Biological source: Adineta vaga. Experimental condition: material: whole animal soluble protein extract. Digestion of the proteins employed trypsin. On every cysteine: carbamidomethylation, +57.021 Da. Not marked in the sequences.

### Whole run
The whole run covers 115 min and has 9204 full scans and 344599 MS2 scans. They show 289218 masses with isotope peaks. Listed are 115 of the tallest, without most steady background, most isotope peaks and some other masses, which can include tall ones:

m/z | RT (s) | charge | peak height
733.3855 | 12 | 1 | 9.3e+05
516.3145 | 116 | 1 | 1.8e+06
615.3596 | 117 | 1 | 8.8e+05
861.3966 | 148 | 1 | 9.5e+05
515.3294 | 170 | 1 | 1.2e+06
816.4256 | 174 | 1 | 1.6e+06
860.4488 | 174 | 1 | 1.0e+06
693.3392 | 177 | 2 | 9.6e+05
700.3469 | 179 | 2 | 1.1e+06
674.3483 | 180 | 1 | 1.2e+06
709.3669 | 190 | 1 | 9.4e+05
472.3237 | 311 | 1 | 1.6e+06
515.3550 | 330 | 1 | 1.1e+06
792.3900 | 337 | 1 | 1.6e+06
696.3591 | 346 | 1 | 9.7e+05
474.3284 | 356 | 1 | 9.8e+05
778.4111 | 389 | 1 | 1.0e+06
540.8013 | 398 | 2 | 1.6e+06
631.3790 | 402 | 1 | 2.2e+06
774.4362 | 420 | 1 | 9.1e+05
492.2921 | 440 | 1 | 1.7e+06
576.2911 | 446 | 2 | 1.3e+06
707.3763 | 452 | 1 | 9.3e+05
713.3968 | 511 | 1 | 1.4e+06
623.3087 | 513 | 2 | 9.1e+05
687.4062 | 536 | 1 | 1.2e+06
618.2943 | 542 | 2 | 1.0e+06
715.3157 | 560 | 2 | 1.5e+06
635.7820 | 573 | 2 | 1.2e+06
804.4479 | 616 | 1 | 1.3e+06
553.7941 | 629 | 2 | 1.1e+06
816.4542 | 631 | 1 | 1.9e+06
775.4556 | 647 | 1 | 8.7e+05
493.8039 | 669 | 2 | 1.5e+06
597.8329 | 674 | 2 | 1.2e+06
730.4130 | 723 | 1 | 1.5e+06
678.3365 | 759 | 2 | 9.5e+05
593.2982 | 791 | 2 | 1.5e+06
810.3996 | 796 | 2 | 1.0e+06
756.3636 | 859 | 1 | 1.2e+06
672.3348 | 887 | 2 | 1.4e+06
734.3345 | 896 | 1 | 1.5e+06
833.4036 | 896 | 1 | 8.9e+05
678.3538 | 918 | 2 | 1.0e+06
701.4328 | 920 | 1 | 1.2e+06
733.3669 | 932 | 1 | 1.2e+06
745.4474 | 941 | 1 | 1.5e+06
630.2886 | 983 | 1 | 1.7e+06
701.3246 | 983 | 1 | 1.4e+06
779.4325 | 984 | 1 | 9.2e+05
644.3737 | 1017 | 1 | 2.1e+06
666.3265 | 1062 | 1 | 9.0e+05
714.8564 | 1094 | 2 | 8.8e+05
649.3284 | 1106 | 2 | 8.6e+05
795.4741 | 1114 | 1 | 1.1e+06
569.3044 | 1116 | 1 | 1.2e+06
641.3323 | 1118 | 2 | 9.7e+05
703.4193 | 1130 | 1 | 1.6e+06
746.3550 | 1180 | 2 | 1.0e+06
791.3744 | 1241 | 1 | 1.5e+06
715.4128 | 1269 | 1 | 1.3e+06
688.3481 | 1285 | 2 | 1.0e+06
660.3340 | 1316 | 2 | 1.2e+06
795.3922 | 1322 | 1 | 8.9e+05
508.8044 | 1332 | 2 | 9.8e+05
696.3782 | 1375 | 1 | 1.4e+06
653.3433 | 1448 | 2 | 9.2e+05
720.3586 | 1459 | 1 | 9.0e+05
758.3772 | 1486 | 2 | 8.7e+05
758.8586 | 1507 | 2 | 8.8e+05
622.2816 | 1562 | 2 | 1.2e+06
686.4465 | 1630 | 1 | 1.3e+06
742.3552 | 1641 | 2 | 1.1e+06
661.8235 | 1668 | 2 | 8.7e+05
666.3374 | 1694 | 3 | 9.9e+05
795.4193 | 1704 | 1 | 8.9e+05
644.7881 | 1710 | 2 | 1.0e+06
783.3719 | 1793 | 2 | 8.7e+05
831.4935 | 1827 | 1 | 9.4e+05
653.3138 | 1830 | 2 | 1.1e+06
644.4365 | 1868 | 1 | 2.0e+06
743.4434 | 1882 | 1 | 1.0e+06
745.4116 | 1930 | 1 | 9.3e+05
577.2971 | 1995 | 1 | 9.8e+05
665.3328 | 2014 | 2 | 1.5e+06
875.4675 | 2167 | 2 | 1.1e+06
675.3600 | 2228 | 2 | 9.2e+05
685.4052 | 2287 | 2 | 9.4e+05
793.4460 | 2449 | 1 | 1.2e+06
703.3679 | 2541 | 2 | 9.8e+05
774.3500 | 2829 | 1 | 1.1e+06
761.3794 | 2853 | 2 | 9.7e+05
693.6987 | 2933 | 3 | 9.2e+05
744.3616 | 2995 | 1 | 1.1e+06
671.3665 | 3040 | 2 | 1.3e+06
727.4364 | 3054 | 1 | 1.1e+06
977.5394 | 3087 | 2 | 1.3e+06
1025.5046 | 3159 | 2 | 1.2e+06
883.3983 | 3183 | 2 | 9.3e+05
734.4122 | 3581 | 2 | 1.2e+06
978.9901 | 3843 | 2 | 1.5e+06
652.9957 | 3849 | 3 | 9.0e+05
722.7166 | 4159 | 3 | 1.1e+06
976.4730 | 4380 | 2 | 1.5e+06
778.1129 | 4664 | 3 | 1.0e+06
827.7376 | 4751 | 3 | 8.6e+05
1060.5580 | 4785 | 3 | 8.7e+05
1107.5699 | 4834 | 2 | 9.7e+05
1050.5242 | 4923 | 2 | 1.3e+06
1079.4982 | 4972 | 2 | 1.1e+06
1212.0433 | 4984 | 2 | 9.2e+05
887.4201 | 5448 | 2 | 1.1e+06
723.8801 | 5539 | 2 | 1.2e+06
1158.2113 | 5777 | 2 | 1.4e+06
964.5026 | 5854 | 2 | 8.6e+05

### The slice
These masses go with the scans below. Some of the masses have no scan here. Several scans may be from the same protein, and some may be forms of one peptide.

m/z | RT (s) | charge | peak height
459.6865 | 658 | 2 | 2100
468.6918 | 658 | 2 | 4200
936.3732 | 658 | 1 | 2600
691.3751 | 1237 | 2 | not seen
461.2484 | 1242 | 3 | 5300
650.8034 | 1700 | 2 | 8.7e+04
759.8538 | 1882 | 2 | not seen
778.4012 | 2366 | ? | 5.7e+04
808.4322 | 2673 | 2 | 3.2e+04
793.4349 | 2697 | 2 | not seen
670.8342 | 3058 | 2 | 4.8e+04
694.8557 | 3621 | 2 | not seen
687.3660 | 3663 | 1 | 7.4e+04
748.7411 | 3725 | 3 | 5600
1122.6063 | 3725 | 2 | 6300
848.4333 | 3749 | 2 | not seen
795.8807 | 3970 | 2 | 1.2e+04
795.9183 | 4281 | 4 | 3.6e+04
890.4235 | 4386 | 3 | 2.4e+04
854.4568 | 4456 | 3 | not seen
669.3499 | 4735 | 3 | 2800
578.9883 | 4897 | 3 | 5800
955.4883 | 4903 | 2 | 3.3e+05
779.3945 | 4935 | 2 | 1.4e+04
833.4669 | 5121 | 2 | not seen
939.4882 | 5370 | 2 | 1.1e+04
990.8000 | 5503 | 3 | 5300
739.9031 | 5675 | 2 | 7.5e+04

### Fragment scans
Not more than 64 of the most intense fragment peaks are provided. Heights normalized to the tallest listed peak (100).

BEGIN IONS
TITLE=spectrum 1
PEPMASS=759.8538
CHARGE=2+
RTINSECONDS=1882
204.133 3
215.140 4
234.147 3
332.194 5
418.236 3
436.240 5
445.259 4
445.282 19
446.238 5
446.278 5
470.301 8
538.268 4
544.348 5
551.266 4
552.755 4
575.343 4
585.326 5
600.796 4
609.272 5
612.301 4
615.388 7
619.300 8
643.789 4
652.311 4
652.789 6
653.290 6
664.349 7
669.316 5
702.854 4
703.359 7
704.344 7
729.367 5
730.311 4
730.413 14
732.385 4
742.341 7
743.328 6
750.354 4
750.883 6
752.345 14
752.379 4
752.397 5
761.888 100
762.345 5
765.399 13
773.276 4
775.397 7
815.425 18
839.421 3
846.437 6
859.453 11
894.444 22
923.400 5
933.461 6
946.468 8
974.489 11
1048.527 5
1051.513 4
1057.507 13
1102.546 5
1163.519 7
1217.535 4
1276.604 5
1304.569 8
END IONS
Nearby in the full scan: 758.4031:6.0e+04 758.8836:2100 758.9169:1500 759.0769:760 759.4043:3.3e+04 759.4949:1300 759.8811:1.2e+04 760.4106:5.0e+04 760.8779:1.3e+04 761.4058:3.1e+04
Fragment ions: 204.133 -> y(2); 332.194 -> y(3); 445.282 -> y(4); 544.348 -> y(5); 615.388 -> y(6); 730.413 -> y(7); 859.453 -> y(8); 1102.546 -> y(10)
Shortlist:
1) ETAN(+0.98)NEEDAVLQGK (prob. 0.70)
2) ETANNEEDAVLQGK picked at isotope +1 (prob. 0.15)
Deamidation and a 13C precursor both add about 1 Da.

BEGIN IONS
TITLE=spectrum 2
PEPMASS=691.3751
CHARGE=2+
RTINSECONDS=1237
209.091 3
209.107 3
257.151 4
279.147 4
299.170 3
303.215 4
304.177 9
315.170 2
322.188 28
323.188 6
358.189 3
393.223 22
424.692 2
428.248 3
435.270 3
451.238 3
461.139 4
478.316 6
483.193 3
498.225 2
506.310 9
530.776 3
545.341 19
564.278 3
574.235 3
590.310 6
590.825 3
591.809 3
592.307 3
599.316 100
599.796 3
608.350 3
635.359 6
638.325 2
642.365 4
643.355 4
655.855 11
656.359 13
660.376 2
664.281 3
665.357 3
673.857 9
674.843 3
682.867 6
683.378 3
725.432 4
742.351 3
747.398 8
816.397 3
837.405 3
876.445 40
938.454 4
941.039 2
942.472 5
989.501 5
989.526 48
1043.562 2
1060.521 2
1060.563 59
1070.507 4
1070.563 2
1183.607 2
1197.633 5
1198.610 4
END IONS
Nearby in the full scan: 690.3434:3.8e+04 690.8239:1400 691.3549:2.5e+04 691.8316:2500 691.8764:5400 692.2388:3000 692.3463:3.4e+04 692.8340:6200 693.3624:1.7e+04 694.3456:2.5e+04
Fragment ions: 303.215 -> y(2); 304.177 -> b(3)-H2O; 322.188 -> b(3); 393.223 -> b(4); 435.270 -> LHAL internal; 478.316 -> a(5); 506.310 -> b(5); 530.776 -> y(9)²⁺; 545.341 -> y(4); 590.310 -> y(10)-H2O²⁺; 599.316 -> y(10)²⁺; 635.359 -> b(6); 642.365 -> y(5)-H2O; 655.855 -> y(11)²⁺; 656.359 -> y(11)²⁺ M+1; 660.376 -> y(5); 682.867 -> p-NH3²⁺; 747.398 -> y(6); 837.405 -> b(8); 876.445 -> y(7); 989.526 -> y(8); 1060.563 -> y(9); 1197.633 -> y(10)
Shortlist:
1) ALHALESDELKR (prob. 0.99)

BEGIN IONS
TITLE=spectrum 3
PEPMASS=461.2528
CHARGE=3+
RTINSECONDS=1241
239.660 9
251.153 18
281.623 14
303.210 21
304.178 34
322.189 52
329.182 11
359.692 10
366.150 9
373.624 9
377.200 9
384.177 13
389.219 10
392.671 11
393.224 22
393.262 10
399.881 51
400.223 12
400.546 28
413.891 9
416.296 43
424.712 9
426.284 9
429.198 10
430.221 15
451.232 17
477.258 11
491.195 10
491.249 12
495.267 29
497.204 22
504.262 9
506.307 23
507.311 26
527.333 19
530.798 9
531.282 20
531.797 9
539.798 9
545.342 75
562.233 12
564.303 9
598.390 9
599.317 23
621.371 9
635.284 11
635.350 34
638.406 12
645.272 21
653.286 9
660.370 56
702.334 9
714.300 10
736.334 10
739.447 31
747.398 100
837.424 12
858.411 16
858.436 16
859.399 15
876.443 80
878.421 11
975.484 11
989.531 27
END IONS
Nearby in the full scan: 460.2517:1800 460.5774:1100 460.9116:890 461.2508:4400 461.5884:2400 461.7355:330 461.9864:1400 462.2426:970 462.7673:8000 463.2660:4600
Same neutral mass as scan 2, at another charge and at about the same time. The peaks in common include scan 2's b(8), y(2), y(4), y(5), y(6), y(7), y(8) and y(10)²⁺.
Fragment ions: 251.153 -> LH internal; 303.210 -> y(2); 304.178 -> b(3)-H2O; 322.189 -> b(3); 393.224 -> b(4); 399.881 -> y(10)³⁺; 416.296 -> y(3); 451.232 -> HALE internal; 495.267 -> y(8)²⁺; 506.307 -> b(5); 527.333 -> y(4)-H2O; 545.342 -> y(4); 599.317 -> y(10)²⁺; 635.350 -> b(6); 660.370 -> y(5); 747.398 -> y(6); 837.424 -> b(8); 858.436 -> y(7)-H2O; 859.399 -> y(7)-NH3; 876.443 -> y(7); 989.531 -> y(8)
Shortlist:
1) ALHALESDELKR (prob. 0.99)

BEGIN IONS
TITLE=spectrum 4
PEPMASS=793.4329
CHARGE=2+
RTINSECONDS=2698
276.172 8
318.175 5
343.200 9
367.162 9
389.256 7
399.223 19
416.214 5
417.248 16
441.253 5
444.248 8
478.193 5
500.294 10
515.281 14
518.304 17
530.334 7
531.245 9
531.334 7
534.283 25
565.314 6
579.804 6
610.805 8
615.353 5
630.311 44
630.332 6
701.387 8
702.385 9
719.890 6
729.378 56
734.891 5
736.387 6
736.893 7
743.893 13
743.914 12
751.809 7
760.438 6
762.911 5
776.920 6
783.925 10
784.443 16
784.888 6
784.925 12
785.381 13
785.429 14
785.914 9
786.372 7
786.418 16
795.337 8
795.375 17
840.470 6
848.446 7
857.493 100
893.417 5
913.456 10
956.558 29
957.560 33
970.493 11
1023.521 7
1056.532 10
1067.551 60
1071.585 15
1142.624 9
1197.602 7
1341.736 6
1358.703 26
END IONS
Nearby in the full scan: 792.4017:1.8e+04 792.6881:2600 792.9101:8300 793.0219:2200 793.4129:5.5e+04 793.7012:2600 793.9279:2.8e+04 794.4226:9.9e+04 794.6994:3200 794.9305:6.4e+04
Fragment ions: 318.175 -> y(3); 343.200 -> b(3); 416.214 -> KDTA internal; 417.248 -> y(4); 441.253 -> PMVL internal; 444.248 -> b(4); 515.281 -> b(5); 530.334 -> y(5); 630.311 -> b(6); 701.387 -> a(7); 729.378 -> b(7); 734.891 -> y(14)-H2O²⁺; 743.893 -> y(14)²⁺; 760.438 -> y(7); 784.443 -> p-H2O²⁺; 784.925 -> p-NH3²⁺; 785.429 -> p-NH3²⁺ M+1; 840.470 -> y(8)-NH3; 857.493 -> y(8); 956.558 -> y(9); 957.560 -> y(9) M+1; 1056.532 -> b(10); 1071.585 -> y(10); 1142.624 -> y(11); 1358.703 -> y(13)
Shortlist:
1) VKDTADVPMVLVGNK (prob. 0.99)

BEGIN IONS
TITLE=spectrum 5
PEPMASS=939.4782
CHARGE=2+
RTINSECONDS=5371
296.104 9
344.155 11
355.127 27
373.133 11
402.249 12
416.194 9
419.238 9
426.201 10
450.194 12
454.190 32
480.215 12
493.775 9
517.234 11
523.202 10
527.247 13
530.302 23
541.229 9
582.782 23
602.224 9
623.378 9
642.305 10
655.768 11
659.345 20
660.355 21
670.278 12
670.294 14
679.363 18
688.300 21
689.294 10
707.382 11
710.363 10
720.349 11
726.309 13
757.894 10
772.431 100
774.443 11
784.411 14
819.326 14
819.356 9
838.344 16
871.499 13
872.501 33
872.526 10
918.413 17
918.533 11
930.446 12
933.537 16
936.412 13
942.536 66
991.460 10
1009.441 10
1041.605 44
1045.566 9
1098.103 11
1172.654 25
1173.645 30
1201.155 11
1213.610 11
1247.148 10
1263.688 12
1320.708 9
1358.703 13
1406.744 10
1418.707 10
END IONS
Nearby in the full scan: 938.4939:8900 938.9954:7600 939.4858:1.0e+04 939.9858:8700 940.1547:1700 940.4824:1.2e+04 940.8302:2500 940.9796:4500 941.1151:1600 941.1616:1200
Fragment ions: none
Shortlist: unidentified

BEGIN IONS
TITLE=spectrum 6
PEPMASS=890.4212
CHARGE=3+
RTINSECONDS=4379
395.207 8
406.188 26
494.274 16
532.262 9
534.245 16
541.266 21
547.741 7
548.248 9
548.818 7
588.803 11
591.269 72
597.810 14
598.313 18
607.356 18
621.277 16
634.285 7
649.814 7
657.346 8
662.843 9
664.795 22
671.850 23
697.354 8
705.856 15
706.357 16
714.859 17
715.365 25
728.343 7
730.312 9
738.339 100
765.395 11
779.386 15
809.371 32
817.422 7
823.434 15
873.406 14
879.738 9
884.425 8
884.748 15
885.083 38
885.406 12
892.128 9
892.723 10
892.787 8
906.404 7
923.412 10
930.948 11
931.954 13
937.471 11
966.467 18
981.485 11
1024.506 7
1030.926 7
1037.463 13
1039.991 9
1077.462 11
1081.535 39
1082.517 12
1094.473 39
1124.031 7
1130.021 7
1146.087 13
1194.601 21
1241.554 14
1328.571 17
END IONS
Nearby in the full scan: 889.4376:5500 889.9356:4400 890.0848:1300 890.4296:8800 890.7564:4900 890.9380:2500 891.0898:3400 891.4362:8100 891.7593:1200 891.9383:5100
Fragment ions: 395.207 -> b(4); 406.188 -> y(3); 494.274 -> b(5); 532.262 -> b(11)-H2O²⁺; 534.245 -> y(4); 541.266 -> b(11)²⁺; 547.741 -> y(10)²⁺; 588.803 -> b(12)-H2O²⁺; 591.269 -> y(5); 597.810 -> b(12)²⁺; 598.313 -> b(12)²⁺ M+1; 607.356 -> b(6); 621.277 -> y(11)²⁺; 662.843 -> b(13)-NH3²⁺; 664.795 -> y(12)²⁺; 705.856 -> b(14)-H2O²⁺; 706.357 -> b(14)-NH3²⁺; 714.859 -> b(14)²⁺; 715.365 -> b(14)²⁺ M+1; 738.339 -> y(6); 779.386 -> b(15)-H2O²⁺; 809.371 -> y(7); 823.434 -> b(8); 884.425 -> p-H2O³⁺; 884.748 -> p-NH3³⁺; 885.083 -> p-NH3³⁺ M+1; 906.404 -> y(8)-NH3; 923.412 -> y(8); 930.948 -> b(18)²⁺; 937.471 -> b(9); 966.467 -> b(19)²⁺; 1024.506 -> b(10); 1037.463 -> y(9); 1039.991 -> b(20)²⁺; 1077.462 -> y(10)-NH3; 1081.535 -> b(11); 1094.473 -> y(10); 1124.031 -> b(22)-NH3²⁺; 1194.601 -> b(12); 1241.554 -> y(11); 1328.571 -> y(12)
Shortlist:
1) AHSVVLTDNSGLFSFGNNAFGQCAR (prob. 0.99)

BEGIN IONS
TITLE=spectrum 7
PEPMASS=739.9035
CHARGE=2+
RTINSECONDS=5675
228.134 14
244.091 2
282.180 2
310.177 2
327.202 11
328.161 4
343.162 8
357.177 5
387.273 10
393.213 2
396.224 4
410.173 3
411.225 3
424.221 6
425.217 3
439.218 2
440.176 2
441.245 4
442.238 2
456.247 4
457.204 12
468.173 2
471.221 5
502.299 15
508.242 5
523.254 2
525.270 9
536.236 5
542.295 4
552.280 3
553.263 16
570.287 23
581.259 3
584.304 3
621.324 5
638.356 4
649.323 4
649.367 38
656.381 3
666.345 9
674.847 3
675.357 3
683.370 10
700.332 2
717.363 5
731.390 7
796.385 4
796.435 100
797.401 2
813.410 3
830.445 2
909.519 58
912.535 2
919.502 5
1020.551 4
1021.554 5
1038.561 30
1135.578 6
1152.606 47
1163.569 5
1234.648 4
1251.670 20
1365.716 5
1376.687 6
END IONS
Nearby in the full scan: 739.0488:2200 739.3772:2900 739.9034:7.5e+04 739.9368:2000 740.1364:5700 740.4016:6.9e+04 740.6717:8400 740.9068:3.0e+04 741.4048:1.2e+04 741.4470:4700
Fragment ions: 228.134 -> b(2); 244.091 -> NE internal; 310.177 -> b(3)-NH3; 327.202 -> b(3); 328.161 -> NVN internal; 343.162 -> VNE internal; 357.177 -> NEI internal; 387.273 -> y(3); 410.173 -> FFD internal; 424.221 -> b(4)-NH3; 441.245 -> b(4); 456.247 -> VNEI internal; 457.204 -> NVNE internal; 502.299 -> y(4); 523.254 -> IFFD internal; 542.295 -> a(5); 552.280 -> b(5)-H2O; 553.263 -> b(5)-NH3; 570.287 -> b(5); 649.367 -> y(5); 666.345 -> b(6)-NH3; 674.847 -> y(11)-NH3²⁺; 683.370 -> b(6); 731.390 -> p-NH3²⁺; 796.435 -> y(6); 813.410 -> b(7)-NH3; 830.445 -> b(7); 909.519 -> y(7); 1020.551 -> y(8)-H2O; 1021.554 -> y(8)-H2O M+1; 1038.561 -> y(8); 1135.578 -> y(9)-NH3; 1152.606 -> y(9); 1234.648 -> y(10)-NH3; 1251.670 -> y(10); 1365.716 -> y(11)
Shortlist:
1) INVNEIFFDLVR (prob. 0.80)
2) LNVNEIFFDLVR (prob. 0.20)
Mass alone cannot separate the I and L versions.

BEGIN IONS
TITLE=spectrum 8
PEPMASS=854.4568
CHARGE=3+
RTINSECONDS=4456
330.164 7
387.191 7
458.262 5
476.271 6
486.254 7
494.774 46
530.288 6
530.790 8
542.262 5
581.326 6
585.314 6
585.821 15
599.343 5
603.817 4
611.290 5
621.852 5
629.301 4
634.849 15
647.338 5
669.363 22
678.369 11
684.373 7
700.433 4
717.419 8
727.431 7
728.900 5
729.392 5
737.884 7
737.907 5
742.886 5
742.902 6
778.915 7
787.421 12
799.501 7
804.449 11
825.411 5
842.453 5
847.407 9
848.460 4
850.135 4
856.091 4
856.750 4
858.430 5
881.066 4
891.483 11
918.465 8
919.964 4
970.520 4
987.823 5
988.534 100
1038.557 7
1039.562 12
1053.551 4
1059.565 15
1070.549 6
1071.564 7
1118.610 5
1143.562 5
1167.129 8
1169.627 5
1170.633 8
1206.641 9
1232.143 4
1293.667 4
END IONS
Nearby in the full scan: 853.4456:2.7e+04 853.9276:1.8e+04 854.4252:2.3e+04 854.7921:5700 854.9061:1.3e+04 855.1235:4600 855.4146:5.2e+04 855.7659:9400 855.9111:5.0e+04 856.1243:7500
Fragment ions: 330.164 -> b(3); 387.191 -> b(4); 458.262 -> y(4)-H2O; 476.271 -> y(4); 486.254 -> b(5); 494.774 -> y(9)²⁺; 530.288 -> y(10)²⁺; 530.790 -> y(10)²⁺ M+1; 581.326 -> b(6)-H2O; 599.343 -> b(6); 603.817 -> y(11)²⁺; 647.338 -> y(12)²⁺; 669.363 -> b(13)-NH3²⁺; 717.419 -> y(6); 727.431 -> b(7); 737.884 -> y(14)-NH3²⁺; 742.902 -> b(14)-NH3²⁺; 787.421 -> y(7)-NH3; 804.449 -> y(7); 848.460 -> p-NH3³⁺; 891.483 -> y(8); 970.520 -> y(9)-H2O; 988.534 -> y(9); 1059.565 -> y(10); 1206.641 -> y(11); 1293.667 -> y(12)
Shortlist:
1) VETGVLKPNMVVSFAPSSLQTEVK picked at isotope +1 (prob. 0.90)

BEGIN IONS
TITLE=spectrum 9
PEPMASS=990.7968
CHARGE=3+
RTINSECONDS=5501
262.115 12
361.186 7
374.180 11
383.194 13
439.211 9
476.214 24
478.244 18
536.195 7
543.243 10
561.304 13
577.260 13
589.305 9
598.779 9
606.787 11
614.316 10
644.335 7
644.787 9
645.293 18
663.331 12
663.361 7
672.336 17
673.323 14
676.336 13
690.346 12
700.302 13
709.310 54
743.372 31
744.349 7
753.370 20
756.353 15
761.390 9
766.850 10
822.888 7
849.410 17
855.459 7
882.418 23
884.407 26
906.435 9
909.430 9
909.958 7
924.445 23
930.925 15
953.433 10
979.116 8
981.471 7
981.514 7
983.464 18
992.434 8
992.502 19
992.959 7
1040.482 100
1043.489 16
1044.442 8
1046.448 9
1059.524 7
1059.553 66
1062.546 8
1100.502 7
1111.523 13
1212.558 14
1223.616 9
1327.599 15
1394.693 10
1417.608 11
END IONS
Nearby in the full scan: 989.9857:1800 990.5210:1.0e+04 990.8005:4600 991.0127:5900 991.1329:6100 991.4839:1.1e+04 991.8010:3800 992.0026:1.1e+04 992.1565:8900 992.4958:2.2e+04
Fragment ions: 478.244 -> y(4); 606.787 -> y(11)²⁺; 753.370 -> y(6); 756.353 -> b(7); 882.418 -> y(7); 884.407 -> b(8); 983.464 -> y(8); 1040.482 -> y(9); 1044.442 -> b(9); 1111.523 -> y(10); 1212.558 -> y(11); 1327.599 -> y(12); 1417.608 -> b(12)
Shortlist:
1) QVEVDGQQCMLEILDTAGTEQFTAMR (prob. 0.90)

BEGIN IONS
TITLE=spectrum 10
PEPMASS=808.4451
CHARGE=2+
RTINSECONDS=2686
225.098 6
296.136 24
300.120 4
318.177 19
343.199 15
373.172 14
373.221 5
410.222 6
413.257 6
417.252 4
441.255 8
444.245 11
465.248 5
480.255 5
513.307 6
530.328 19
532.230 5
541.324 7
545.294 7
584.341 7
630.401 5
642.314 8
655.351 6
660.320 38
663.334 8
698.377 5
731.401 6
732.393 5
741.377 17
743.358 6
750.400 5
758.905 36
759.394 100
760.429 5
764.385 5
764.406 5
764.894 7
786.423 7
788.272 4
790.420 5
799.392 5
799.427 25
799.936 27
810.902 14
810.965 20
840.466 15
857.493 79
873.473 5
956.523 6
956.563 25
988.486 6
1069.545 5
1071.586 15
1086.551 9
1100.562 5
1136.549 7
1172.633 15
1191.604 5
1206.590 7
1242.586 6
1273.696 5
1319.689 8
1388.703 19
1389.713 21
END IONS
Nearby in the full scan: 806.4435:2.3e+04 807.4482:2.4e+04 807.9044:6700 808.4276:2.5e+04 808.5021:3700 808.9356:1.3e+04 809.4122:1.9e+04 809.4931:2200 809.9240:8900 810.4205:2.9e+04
Fragment ions: 318.177 -> y(3); 343.199 -> b(3); 417.252 -> y(4); 441.255 -> PMVL internal; 444.245 -> b(4); 513.307 -> y(5)-NH3; 530.328 -> y(5); 545.294 -> b(5); 642.314 -> b(6)-H2O; 660.320 -> b(6); 741.377 -> b(7)-H2O; 750.400 -> y(14)-NH3²⁺; 758.905 -> y(14)²⁺; 759.394 -> b(7); 760.429 -> y(7); 799.427 -> p-H2O²⁺; 799.936 -> p-NH3²⁺; 840.466 -> y(8)-NH3; 857.493 -> y(8); 956.563 -> y(9); 1071.586 -> y(10); 1086.551 -> b(10); 1172.633 -> y(11); 1273.696 -> y(12); 1388.703 -> y(13); 1389.713 -> y(13) M+1
Shortlist:
1) VKDTTDVPMVLVGNK (prob. 0.99)
Further peaks fit a co-eluting peptide: SHAIACVNEFITPR, charge 2, m/z 807.91; its peaks: 225.098 -> b(2); 296.136 -> b(3); 373.221 -> y(3); 480.255 -> b(5); 1206.590 -> y(10); 1242.586 -> b(11)

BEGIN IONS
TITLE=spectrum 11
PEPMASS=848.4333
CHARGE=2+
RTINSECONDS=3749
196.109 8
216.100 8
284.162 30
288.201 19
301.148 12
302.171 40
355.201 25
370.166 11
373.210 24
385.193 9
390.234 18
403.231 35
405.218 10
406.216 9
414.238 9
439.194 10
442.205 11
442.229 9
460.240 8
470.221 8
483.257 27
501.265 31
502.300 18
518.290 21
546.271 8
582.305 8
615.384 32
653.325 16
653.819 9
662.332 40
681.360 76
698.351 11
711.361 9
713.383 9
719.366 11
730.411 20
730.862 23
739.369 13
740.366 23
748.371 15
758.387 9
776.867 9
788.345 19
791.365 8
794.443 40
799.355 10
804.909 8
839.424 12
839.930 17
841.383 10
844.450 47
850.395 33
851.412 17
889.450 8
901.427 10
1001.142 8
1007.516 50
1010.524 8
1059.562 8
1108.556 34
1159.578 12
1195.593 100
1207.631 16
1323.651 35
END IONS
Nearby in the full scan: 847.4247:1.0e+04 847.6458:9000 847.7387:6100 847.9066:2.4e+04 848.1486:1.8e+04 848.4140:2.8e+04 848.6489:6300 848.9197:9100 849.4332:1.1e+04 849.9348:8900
Fragment ions: 216.100 -> QS internal; 284.162 -> b(3)-H2O; 288.201 -> y(2); 301.148 -> TAQ internal; 302.171 -> b(3); 355.201 -> b(4)-H2O; 373.210 -> b(4); 403.231 -> y(3); 442.229 -> NDLV internal; 483.257 -> b(5)-H2O; 501.265 -> b(5); 502.300 -> y(4); 546.271 -> y(9)-NH3²⁺; 615.384 -> y(5); 653.325 -> y(11)-H2O²⁺; 653.819 -> y(11)-NH3²⁺; 662.332 -> y(11)²⁺; 713.383 -> y(6)-NH3; 730.411 -> y(6); 739.369 -> y(13)-H2O²⁺; 748.371 -> y(13)²⁺; 804.909 -> y(14)²⁺; 839.424 -> p-H2O²⁺; 839.930 -> p-NH3²⁺; 844.450 -> y(7); 1007.516 -> y(8); 1108.556 -> y(9); 1195.593 -> y(10); 1323.651 -> y(11)
Shortlist:
1) SITAQSTYNDLVDLR (prob. 0.99)

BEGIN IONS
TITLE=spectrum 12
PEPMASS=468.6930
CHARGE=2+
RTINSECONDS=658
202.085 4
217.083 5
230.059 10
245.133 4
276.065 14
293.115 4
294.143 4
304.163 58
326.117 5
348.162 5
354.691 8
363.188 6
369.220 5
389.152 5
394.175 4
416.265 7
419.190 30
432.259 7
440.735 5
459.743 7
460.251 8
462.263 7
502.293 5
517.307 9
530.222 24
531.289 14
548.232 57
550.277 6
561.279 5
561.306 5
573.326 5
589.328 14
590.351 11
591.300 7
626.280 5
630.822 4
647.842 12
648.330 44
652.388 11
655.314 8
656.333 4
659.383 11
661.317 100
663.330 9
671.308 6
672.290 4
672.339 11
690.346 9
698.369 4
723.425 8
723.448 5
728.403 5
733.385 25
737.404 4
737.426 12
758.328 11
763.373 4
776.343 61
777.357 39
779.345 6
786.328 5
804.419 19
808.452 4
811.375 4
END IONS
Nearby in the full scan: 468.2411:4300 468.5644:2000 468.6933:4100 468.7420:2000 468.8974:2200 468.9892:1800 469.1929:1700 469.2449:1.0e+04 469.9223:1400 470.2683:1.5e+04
Fragment ions: 276.065 -> b(2); 304.163 -> y(2); 389.152 -> b(3); 419.190 -> y(3); 530.222 -> y(4)-H2O; 548.232 -> y(4); 661.317 -> y(5); 758.328 -> y(6)-H2O; 776.343 -> y(6)
Shortlist:
1) CDLEDER (prob. 0.99)

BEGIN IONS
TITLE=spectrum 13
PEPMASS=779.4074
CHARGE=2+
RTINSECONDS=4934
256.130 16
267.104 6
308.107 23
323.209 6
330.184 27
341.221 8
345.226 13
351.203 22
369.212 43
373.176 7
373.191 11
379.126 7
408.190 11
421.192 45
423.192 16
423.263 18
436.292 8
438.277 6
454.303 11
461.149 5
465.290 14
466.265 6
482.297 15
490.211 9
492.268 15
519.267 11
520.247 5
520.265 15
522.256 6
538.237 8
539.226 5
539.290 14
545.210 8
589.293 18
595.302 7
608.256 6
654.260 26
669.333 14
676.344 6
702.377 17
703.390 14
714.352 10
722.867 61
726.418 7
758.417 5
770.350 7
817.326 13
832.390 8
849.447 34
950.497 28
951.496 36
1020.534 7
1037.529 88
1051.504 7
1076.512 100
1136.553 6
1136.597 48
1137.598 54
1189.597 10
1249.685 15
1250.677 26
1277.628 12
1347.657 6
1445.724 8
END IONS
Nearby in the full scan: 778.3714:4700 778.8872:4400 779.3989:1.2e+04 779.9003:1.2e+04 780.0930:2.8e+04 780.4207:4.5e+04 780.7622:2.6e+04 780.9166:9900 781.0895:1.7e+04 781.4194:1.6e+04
Fragment ions: 256.130 -> PAS internal; 341.221 -> a(4); 351.203 -> b(4)-H2O; 369.212 -> b(4); 408.190 -> y(6)-NH3²⁺; 423.263 -> y(3); 454.303 -> a(5); 466.265 -> PASLP internal; 482.297 -> b(5); 595.302 -> y(9)²⁺; 654.260 -> PFYMD internal; 669.333 -> y(5); 714.352 -> y(12)-NH3²⁺; 722.867 -> y(12)²⁺; 726.418 -> b(7); 817.326 -> PFYMDY internal; 832.390 -> y(6); 1020.534 -> b(9); 1076.512 -> y(8); 1189.597 -> y(9); 1347.657 -> y(11)
Shortlist:
1) IPASLPFYMDYIK (prob. 0.99)

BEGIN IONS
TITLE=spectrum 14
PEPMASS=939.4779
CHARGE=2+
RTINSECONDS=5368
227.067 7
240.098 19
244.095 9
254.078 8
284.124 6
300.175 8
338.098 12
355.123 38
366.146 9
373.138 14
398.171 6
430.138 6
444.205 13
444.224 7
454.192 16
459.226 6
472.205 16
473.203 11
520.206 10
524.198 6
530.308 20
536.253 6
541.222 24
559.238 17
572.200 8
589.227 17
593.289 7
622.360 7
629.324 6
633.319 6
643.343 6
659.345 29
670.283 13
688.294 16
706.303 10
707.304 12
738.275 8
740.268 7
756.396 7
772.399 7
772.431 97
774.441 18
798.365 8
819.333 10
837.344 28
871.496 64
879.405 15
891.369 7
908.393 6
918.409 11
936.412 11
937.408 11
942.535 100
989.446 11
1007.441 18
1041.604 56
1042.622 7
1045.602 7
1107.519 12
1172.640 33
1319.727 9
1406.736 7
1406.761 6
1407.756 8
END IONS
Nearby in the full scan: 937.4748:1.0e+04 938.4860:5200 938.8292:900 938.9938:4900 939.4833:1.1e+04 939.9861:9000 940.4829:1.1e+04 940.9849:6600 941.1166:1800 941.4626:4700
Fragment ions: none
Shortlist: none found

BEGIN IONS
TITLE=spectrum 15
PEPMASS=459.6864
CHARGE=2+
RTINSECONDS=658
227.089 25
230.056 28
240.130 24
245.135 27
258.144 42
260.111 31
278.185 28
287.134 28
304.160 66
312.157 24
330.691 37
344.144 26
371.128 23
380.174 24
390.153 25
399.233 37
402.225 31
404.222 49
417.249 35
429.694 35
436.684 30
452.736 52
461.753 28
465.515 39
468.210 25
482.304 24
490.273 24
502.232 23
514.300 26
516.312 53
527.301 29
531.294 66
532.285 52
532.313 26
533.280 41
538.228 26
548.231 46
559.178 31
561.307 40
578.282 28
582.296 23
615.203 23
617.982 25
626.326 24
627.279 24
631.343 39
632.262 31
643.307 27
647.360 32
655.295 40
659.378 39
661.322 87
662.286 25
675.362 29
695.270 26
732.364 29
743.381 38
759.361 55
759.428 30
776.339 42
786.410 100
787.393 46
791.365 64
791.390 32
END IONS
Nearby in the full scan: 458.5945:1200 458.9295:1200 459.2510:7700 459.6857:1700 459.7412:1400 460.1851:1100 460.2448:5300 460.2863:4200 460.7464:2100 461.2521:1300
Fragment ions: 230.056 -> a(2); 287.134 -> y(2)-NH3; 304.160 -> y(2); 548.231 -> y(4); 615.203 -> b(5); 643.307 -> y(5)-H2O; 661.322 -> y(5)
Shortlist:
1) CD(-18.01)LEDER (prob. 0.40)

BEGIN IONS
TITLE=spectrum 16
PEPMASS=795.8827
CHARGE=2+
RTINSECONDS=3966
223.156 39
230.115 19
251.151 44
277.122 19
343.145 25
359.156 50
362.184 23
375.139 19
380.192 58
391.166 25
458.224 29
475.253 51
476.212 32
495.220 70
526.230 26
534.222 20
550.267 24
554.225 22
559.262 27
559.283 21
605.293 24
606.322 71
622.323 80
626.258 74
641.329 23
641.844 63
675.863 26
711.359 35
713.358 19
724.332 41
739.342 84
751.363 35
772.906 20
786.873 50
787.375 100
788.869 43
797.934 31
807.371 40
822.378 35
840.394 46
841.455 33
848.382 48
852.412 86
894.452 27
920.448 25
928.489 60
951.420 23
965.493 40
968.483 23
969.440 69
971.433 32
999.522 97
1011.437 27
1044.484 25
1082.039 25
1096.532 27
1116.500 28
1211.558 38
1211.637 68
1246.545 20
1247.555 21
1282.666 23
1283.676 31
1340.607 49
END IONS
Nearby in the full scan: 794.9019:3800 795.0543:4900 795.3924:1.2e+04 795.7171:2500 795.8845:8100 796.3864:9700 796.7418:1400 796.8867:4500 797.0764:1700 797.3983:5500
Fragment ions: 223.156 -> a(2); 251.151 -> b(2); 362.184 -> b(3)-H2O; 380.192 -> b(3); 458.224 -> y(4)-NH3; 475.253 -> y(4); 476.212 -> b(8)-H2O²⁺; 495.220 -> b(4); 534.222 -> EFEQ internal; 605.293 -> y(5)-NH3; 622.323 -> y(5); 626.258 -> b(5); 739.342 -> b(6); 751.363 -> y(6); 786.873 -> p-H2O²⁺; 787.375 -> p-NH3²⁺; 822.378 -> b(7)-H2O; 840.394 -> b(7); 852.412 -> y(7); 951.420 -> b(8)-H2O; 965.493 -> y(8); 969.440 -> b(8); 1096.532 -> y(9); 1116.500 -> b(9); 1211.558 -> y(10); 1340.607 -> y(11)
Shortlist:
1) HLEDMLTEFEQAK (prob. 0.99)

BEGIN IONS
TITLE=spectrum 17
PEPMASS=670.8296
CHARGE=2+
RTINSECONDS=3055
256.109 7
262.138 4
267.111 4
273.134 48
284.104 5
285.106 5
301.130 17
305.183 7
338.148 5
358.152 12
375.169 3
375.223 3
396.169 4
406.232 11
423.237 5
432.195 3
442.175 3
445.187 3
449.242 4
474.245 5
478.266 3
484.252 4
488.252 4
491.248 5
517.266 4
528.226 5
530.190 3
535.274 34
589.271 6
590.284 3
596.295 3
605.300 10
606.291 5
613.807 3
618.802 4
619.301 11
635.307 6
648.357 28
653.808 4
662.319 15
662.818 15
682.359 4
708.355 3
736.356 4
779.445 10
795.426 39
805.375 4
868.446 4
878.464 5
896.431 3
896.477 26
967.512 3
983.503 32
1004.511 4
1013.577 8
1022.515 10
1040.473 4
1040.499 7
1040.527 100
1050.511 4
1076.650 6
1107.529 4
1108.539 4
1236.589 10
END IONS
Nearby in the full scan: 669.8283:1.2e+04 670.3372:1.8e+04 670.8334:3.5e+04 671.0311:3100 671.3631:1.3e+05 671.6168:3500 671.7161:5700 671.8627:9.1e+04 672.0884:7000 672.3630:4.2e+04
Fragment ions: 273.134 -> a(2); 284.104 -> b(2)-NH3; 301.130 -> b(2); 305.183 -> y(3); 358.152 -> b(3); 406.232 -> y(4); 445.187 -> b(4); 449.242 -> STFL internal; 491.248 -> TFLE internal; 517.266 -> y(5)-H2O; 528.226 -> b(5)-H2O; 535.274 -> y(5); 605.300 -> y(11)-NH3²⁺; 613.807 -> y(11)²⁺; 648.357 -> y(6); 662.319 -> p-NH3²⁺; 662.818 -> p-NH3²⁺ M+1; 795.426 -> y(7); 878.464 -> y(8)-H2O; 896.477 -> y(8); 983.503 -> y(9); 1022.515 -> y(10)-H2O; 1040.527 -> y(10)
Shortlist:
1) NWGSTFLETSAK (prob. 0.99)

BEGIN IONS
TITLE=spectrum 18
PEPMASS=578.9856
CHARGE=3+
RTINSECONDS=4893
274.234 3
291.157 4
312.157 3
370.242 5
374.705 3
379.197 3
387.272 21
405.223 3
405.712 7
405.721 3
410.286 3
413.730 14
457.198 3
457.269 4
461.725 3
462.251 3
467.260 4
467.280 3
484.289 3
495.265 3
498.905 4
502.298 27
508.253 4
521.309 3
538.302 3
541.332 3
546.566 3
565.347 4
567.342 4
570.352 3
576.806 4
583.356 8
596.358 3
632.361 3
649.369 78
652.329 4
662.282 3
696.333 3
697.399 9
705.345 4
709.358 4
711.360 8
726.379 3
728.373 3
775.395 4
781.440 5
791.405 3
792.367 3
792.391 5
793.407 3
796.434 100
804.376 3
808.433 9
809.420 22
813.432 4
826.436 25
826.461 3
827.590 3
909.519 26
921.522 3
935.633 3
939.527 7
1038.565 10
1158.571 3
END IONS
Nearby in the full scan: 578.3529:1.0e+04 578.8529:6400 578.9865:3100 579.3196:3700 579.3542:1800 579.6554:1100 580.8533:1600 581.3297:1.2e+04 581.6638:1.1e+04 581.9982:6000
Fragment ions: 370.242 -> b(3); 387.272 -> y(3); 467.260 -> b(4)-NH3; 484.289 -> b(4); 502.298 -> y(4); 565.347 -> b(5)-H2O; 576.806 -> y(9)²⁺; 583.356 -> b(5); 649.369 -> y(5); 697.399 -> b(6); 796.434 -> y(6); 808.433 -> b(7)-H2O; 809.420 -> b(7)-NH3; 826.436 -> b(7); 909.519 -> y(7); 921.522 -> b(8)-H2O; 939.527 -> b(8); 1038.565 -> y(8)
Shortlist:
1) QKINVNEIFFDLVR (prob. 0.90)

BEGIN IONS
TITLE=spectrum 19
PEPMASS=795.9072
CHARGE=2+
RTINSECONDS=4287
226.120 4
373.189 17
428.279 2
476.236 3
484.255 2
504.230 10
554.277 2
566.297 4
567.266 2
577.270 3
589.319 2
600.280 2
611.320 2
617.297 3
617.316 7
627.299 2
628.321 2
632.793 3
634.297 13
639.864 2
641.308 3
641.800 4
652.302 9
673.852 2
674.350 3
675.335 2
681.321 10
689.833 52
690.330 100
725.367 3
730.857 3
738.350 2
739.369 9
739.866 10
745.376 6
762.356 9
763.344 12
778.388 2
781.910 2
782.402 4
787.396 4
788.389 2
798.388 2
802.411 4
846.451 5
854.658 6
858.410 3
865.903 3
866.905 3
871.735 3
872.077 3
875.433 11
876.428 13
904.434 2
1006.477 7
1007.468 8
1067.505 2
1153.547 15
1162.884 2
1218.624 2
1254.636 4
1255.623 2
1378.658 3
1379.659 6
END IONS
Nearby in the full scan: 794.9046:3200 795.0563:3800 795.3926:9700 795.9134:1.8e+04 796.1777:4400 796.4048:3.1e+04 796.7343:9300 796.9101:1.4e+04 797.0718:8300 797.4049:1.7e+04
Fragment ions: none
Shortlist: no peptide assigned

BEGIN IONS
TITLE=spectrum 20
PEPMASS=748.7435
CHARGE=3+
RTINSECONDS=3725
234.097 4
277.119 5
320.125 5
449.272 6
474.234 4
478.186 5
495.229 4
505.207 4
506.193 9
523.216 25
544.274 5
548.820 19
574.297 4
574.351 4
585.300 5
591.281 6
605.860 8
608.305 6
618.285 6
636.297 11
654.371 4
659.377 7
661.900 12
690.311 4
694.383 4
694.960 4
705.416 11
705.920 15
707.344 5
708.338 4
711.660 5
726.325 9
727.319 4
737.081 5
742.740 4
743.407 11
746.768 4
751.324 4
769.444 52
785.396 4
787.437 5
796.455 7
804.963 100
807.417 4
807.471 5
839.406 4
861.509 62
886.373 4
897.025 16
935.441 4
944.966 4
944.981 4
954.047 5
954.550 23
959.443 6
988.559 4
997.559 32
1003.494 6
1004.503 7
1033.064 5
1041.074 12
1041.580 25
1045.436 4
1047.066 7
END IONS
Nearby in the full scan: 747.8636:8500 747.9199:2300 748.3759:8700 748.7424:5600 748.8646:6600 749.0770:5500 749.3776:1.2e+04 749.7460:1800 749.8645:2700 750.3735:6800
Fragment ions: 320.125 -> b(3)-H2O; 449.272 -> y(7)²⁺; 505.207 -> b(5)-H2O; 506.193 -> b(5)-NH3; 523.216 -> b(5); 548.820 -> y(9)²⁺; 608.305 -> a(6); 618.285 -> b(6)-H2O; 636.297 -> b(6); 661.900 -> y(11)²⁺; 690.311 -> b(7)-NH3; 705.416 -> y(12)²⁺; 705.920 -> y(12)²⁺ M+1; 707.344 -> b(7); 742.740 -> p-H2O³⁺; 743.407 -> b(14)-H2O²⁺; 769.444 -> y(13)²⁺; 796.455 -> y(14)-NH3²⁺; 804.963 -> y(14)²⁺; 861.509 -> y(15)²⁺; 897.025 -> y(16)²⁺; 954.047 -> y(17)²⁺; 988.559 -> y(18)-H2O²⁺; 997.559 -> y(18)²⁺; 1041.074 -> y(19)²⁺; 1041.580 -> y(19)²⁺ M+1
Shortlist:
1) YSSNALAQSLIAQRPLINER (prob. 0.99)

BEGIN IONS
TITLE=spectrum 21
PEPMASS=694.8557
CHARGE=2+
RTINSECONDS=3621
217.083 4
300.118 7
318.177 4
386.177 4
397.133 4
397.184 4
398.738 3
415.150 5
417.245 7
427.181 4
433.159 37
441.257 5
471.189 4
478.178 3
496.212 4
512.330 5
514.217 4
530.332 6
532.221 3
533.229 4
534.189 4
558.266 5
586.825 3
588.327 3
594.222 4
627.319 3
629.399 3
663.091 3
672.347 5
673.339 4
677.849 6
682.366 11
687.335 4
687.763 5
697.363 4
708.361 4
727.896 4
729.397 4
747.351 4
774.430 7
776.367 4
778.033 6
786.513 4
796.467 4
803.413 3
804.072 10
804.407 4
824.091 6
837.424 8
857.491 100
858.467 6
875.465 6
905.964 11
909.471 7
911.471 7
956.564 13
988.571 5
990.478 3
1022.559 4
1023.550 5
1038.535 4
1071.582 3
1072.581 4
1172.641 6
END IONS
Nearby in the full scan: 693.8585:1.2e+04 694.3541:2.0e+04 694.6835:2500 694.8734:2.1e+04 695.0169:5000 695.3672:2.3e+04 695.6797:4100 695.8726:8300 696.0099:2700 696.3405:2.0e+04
Relative to scan 10, this peptide measures about 227.18 Da lighter. The peaks in common include scan 10's y(3), y(4), y(5), y(8), y(9), y(10) and y(11). Moved by the same mass: scan 10's b(7) to 532.221 (b(5) here).
Fragment ions: 217.083 -> b(2); 300.118 -> b(3)-H2O; 318.177 -> y(3); 415.150 -> b(4)-H2O; 417.245 -> y(4); 433.159 -> b(4); 441.257 -> PMVL internal; 514.217 -> b(5)-H2O; 530.332 -> y(5); 532.221 -> b(5); 586.825 -> y(11)²⁺; 629.399 -> y(6); 857.491 -> y(8); 956.564 -> y(9); 1071.582 -> y(10); 1072.581 -> y(10) M+1; 1172.641 -> y(11)
Shortlist:
1) DTTDVPMVLVGNK (prob. 0.99)

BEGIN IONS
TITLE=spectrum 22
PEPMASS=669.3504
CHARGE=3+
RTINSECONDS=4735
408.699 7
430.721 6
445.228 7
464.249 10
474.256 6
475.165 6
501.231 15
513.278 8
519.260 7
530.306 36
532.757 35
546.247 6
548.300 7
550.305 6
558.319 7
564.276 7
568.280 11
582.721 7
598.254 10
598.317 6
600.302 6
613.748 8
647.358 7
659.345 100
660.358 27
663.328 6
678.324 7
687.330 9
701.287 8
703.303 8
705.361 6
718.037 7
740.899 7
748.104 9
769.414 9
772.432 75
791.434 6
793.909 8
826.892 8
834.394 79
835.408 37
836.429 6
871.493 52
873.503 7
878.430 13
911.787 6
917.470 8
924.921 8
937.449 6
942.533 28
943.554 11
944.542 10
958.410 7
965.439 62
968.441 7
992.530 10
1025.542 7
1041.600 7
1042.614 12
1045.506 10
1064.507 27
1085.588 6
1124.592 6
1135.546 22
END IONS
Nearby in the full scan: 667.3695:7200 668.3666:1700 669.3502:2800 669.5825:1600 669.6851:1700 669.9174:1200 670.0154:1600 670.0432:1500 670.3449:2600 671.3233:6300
Fragment ions: 408.699 -> b(7)-H2O²⁺; 513.278 -> y(4)-NH3; 530.306 -> y(4); 532.757 -> b(9)²⁺; 568.280 -> b(10)²⁺; 600.302 -> b(5); 659.345 -> y(5); 660.358 -> y(11)²⁺; 687.330 -> b(6); 772.432 -> y(6); 834.394 -> b(7); 871.493 -> y(7); 937.449 -> a(8); 942.533 -> y(8); 965.439 -> b(8); 1041.600 -> y(9); 1064.507 -> b(9); 1135.546 -> b(10)
Shortlist:
1) KE(+14.02)QD(+14.02)ASFMVAVLEQQVR (prob. 0.55)
2) K(+14.02)EQD(+14.02)ASFMVAVLEQQVR (prob. 0.20)
3) K(+14.02)E(+14.02)QDASFMVAVLEQQVR (prob. 0.10)
The site of the modification is ambiguous.

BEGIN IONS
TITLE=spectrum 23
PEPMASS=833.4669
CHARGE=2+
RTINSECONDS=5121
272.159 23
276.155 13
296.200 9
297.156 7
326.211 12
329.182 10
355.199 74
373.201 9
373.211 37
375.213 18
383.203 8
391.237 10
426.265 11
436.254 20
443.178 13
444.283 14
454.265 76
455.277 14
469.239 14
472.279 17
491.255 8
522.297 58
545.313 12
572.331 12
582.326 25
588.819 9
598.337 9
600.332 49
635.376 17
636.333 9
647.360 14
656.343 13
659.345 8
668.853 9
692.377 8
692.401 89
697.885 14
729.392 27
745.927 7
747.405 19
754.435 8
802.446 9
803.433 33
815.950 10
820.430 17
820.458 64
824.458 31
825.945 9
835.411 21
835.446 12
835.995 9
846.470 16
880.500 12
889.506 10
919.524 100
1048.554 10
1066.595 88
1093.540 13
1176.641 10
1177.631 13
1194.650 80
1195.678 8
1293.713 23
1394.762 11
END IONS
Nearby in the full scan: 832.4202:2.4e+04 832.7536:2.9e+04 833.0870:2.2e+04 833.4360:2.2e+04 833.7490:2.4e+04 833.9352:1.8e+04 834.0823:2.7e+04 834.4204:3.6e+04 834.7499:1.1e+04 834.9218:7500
Fragment ions: 272.159 -> b(3); 276.155 -> y(2); 329.182 -> TVQ internal; 355.199 -> b(4)-H2O; 373.211 -> b(4); 444.283 -> a(5); 454.265 -> b(5)-H2O; 472.279 -> b(5); 522.297 -> y(4); 582.326 -> b(6)-H2O; 588.819 -> y(10)-H2O²⁺; 600.332 -> b(6); 635.376 -> y(5); 647.360 -> y(11)²⁺; 692.401 -> y(6); 697.885 -> y(12)²⁺; 729.392 -> b(7)-H2O; 745.927 -> y(13)-NH3²⁺; 747.405 -> b(7); 754.435 -> y(13)²⁺; 802.446 -> y(7)-H2O; 803.433 -> y(7)-NH3; 820.458 -> y(7); 824.458 -> p-H2O²⁺; 846.470 -> b(8); 919.524 -> y(8); 1066.595 -> y(9); 1176.641 -> y(10)-H2O; 1177.631 -> y(10)-NH3; 1194.650 -> y(10); 1293.713 -> y(11); 1394.762 -> y(12)
Shortlist:
1) SALTVQFVQGLFVEK (prob. 0.99)

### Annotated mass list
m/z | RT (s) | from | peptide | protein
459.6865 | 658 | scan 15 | CD(-18.01)LEDER (only a guess) | small monomeric GTPase (A0A813N3Q3), if the peptide is right
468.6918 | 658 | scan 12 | CDLEDER | small monomeric GTPase (A0A813N3Q3)
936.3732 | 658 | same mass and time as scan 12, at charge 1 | CDLEDER | small monomeric GTPase (A0A813N3Q3)
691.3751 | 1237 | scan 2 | ALHALESDELKR | a variant or close relative of U3 small nucleolar RNA-associated protein 6-like protein (A0A813TPH1)
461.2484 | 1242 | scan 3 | ALHALESDELKR | a variant or close relative of U3 small nucleolar RNA-associated protein 6-like protein (A0A813TPH1)
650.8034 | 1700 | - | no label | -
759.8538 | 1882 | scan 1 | ETAN(+0.98)NEEDAVLQGK (uncertain) | U3 small nucleolar RNA-associated protein 6-like protein (A0A813TPH1)
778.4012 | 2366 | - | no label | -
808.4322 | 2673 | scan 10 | VKDTTDVPMVLVGNK | small monomeric GTPase (A0A813N3Q3)
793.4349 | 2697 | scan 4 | VKDTADVPMVLVGNK | a variant or close relative of small monomeric GTPase (A0A813N3Q3)
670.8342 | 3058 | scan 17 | NWGSTFLETSAK | small monomeric GTPase (A0A813N3Q3)
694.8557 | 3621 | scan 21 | DTTDVPMVLVGNK | small monomeric GTPase (A0A813N3Q3)
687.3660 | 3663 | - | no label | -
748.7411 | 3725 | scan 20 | YSSNALAQSLIAQRPLINER | U3 small nucleolar RNA-associated protein 6-like protein (A0A813TPH1)
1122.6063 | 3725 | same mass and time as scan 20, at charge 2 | YSSNALAQSLIAQRPLINER | U3 small nucleolar RNA-associated protein 6-like protein (A0A813TPH1)
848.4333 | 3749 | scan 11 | SITAQSTYNDLVDLR | small monomeric GTPase (A0A813N3Q3)
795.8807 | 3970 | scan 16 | HLEDMLTEFEQAK | U3 small nucleolar RNA-associated protein 6-like protein (A0A813TPH1)
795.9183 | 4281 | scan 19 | no label | -
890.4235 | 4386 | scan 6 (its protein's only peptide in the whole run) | AHSVVLTDNSGLFSFGNNAFGQCAR | RCC1-like domain-containing protein (A0A814MU66) (rests on one peptide)
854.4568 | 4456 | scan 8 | VETGVLKPNMVVSFAPSSLQTEVK picked at isotope +1 | a variant or close relative of Elongation factor 1-alpha (A0A815LK59)
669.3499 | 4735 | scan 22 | KE(+14.02)QD(+14.02)ASFMVAVLEQQVR (site uncertain) | U3 small nucleolar RNA-associated protein 6-like protein (A0A813TPH1)
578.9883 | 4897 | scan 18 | QKINVNEIFFDLVR | small monomeric GTPase (A0A813N3Q3)
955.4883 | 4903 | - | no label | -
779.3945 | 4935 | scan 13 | IPASLPFYMDYIK | U3 small nucleolar RNA-associated protein 6-like protein (A0A813TPH1)
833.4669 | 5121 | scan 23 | SALTVQFVQGLFVEK | small monomeric GTPase (A0A813N3Q3)
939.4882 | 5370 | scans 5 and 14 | no label | -
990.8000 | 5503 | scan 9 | QVEVDGQQCMLEILDTAGTEQFTAMR | small monomeric GTPase (A0A813N3Q3)
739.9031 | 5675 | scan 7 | INVNEIFFDLVR (I or L uncertain) | small monomeric GTPase (A0A813N3Q3)

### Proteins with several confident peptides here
- Scans 1, 2, 3, 13, 16, 20 and 22: 6 peptides of U3 small nucleolar RNA-associated protein 6-like protein (EDS130_LOCUS5533, A0A813TPH1, Adineta ricciae) or of its close relatives.
- Scans 4, 7, 9, 10, 11, 12, 17, 18, 21 and 23: 10 peptides of small monomeric GTPase (OKA104_LOCUS19014, A0A813N3Q3, Adineta steineri) or of its close relatives. Scan 15 may belong here too.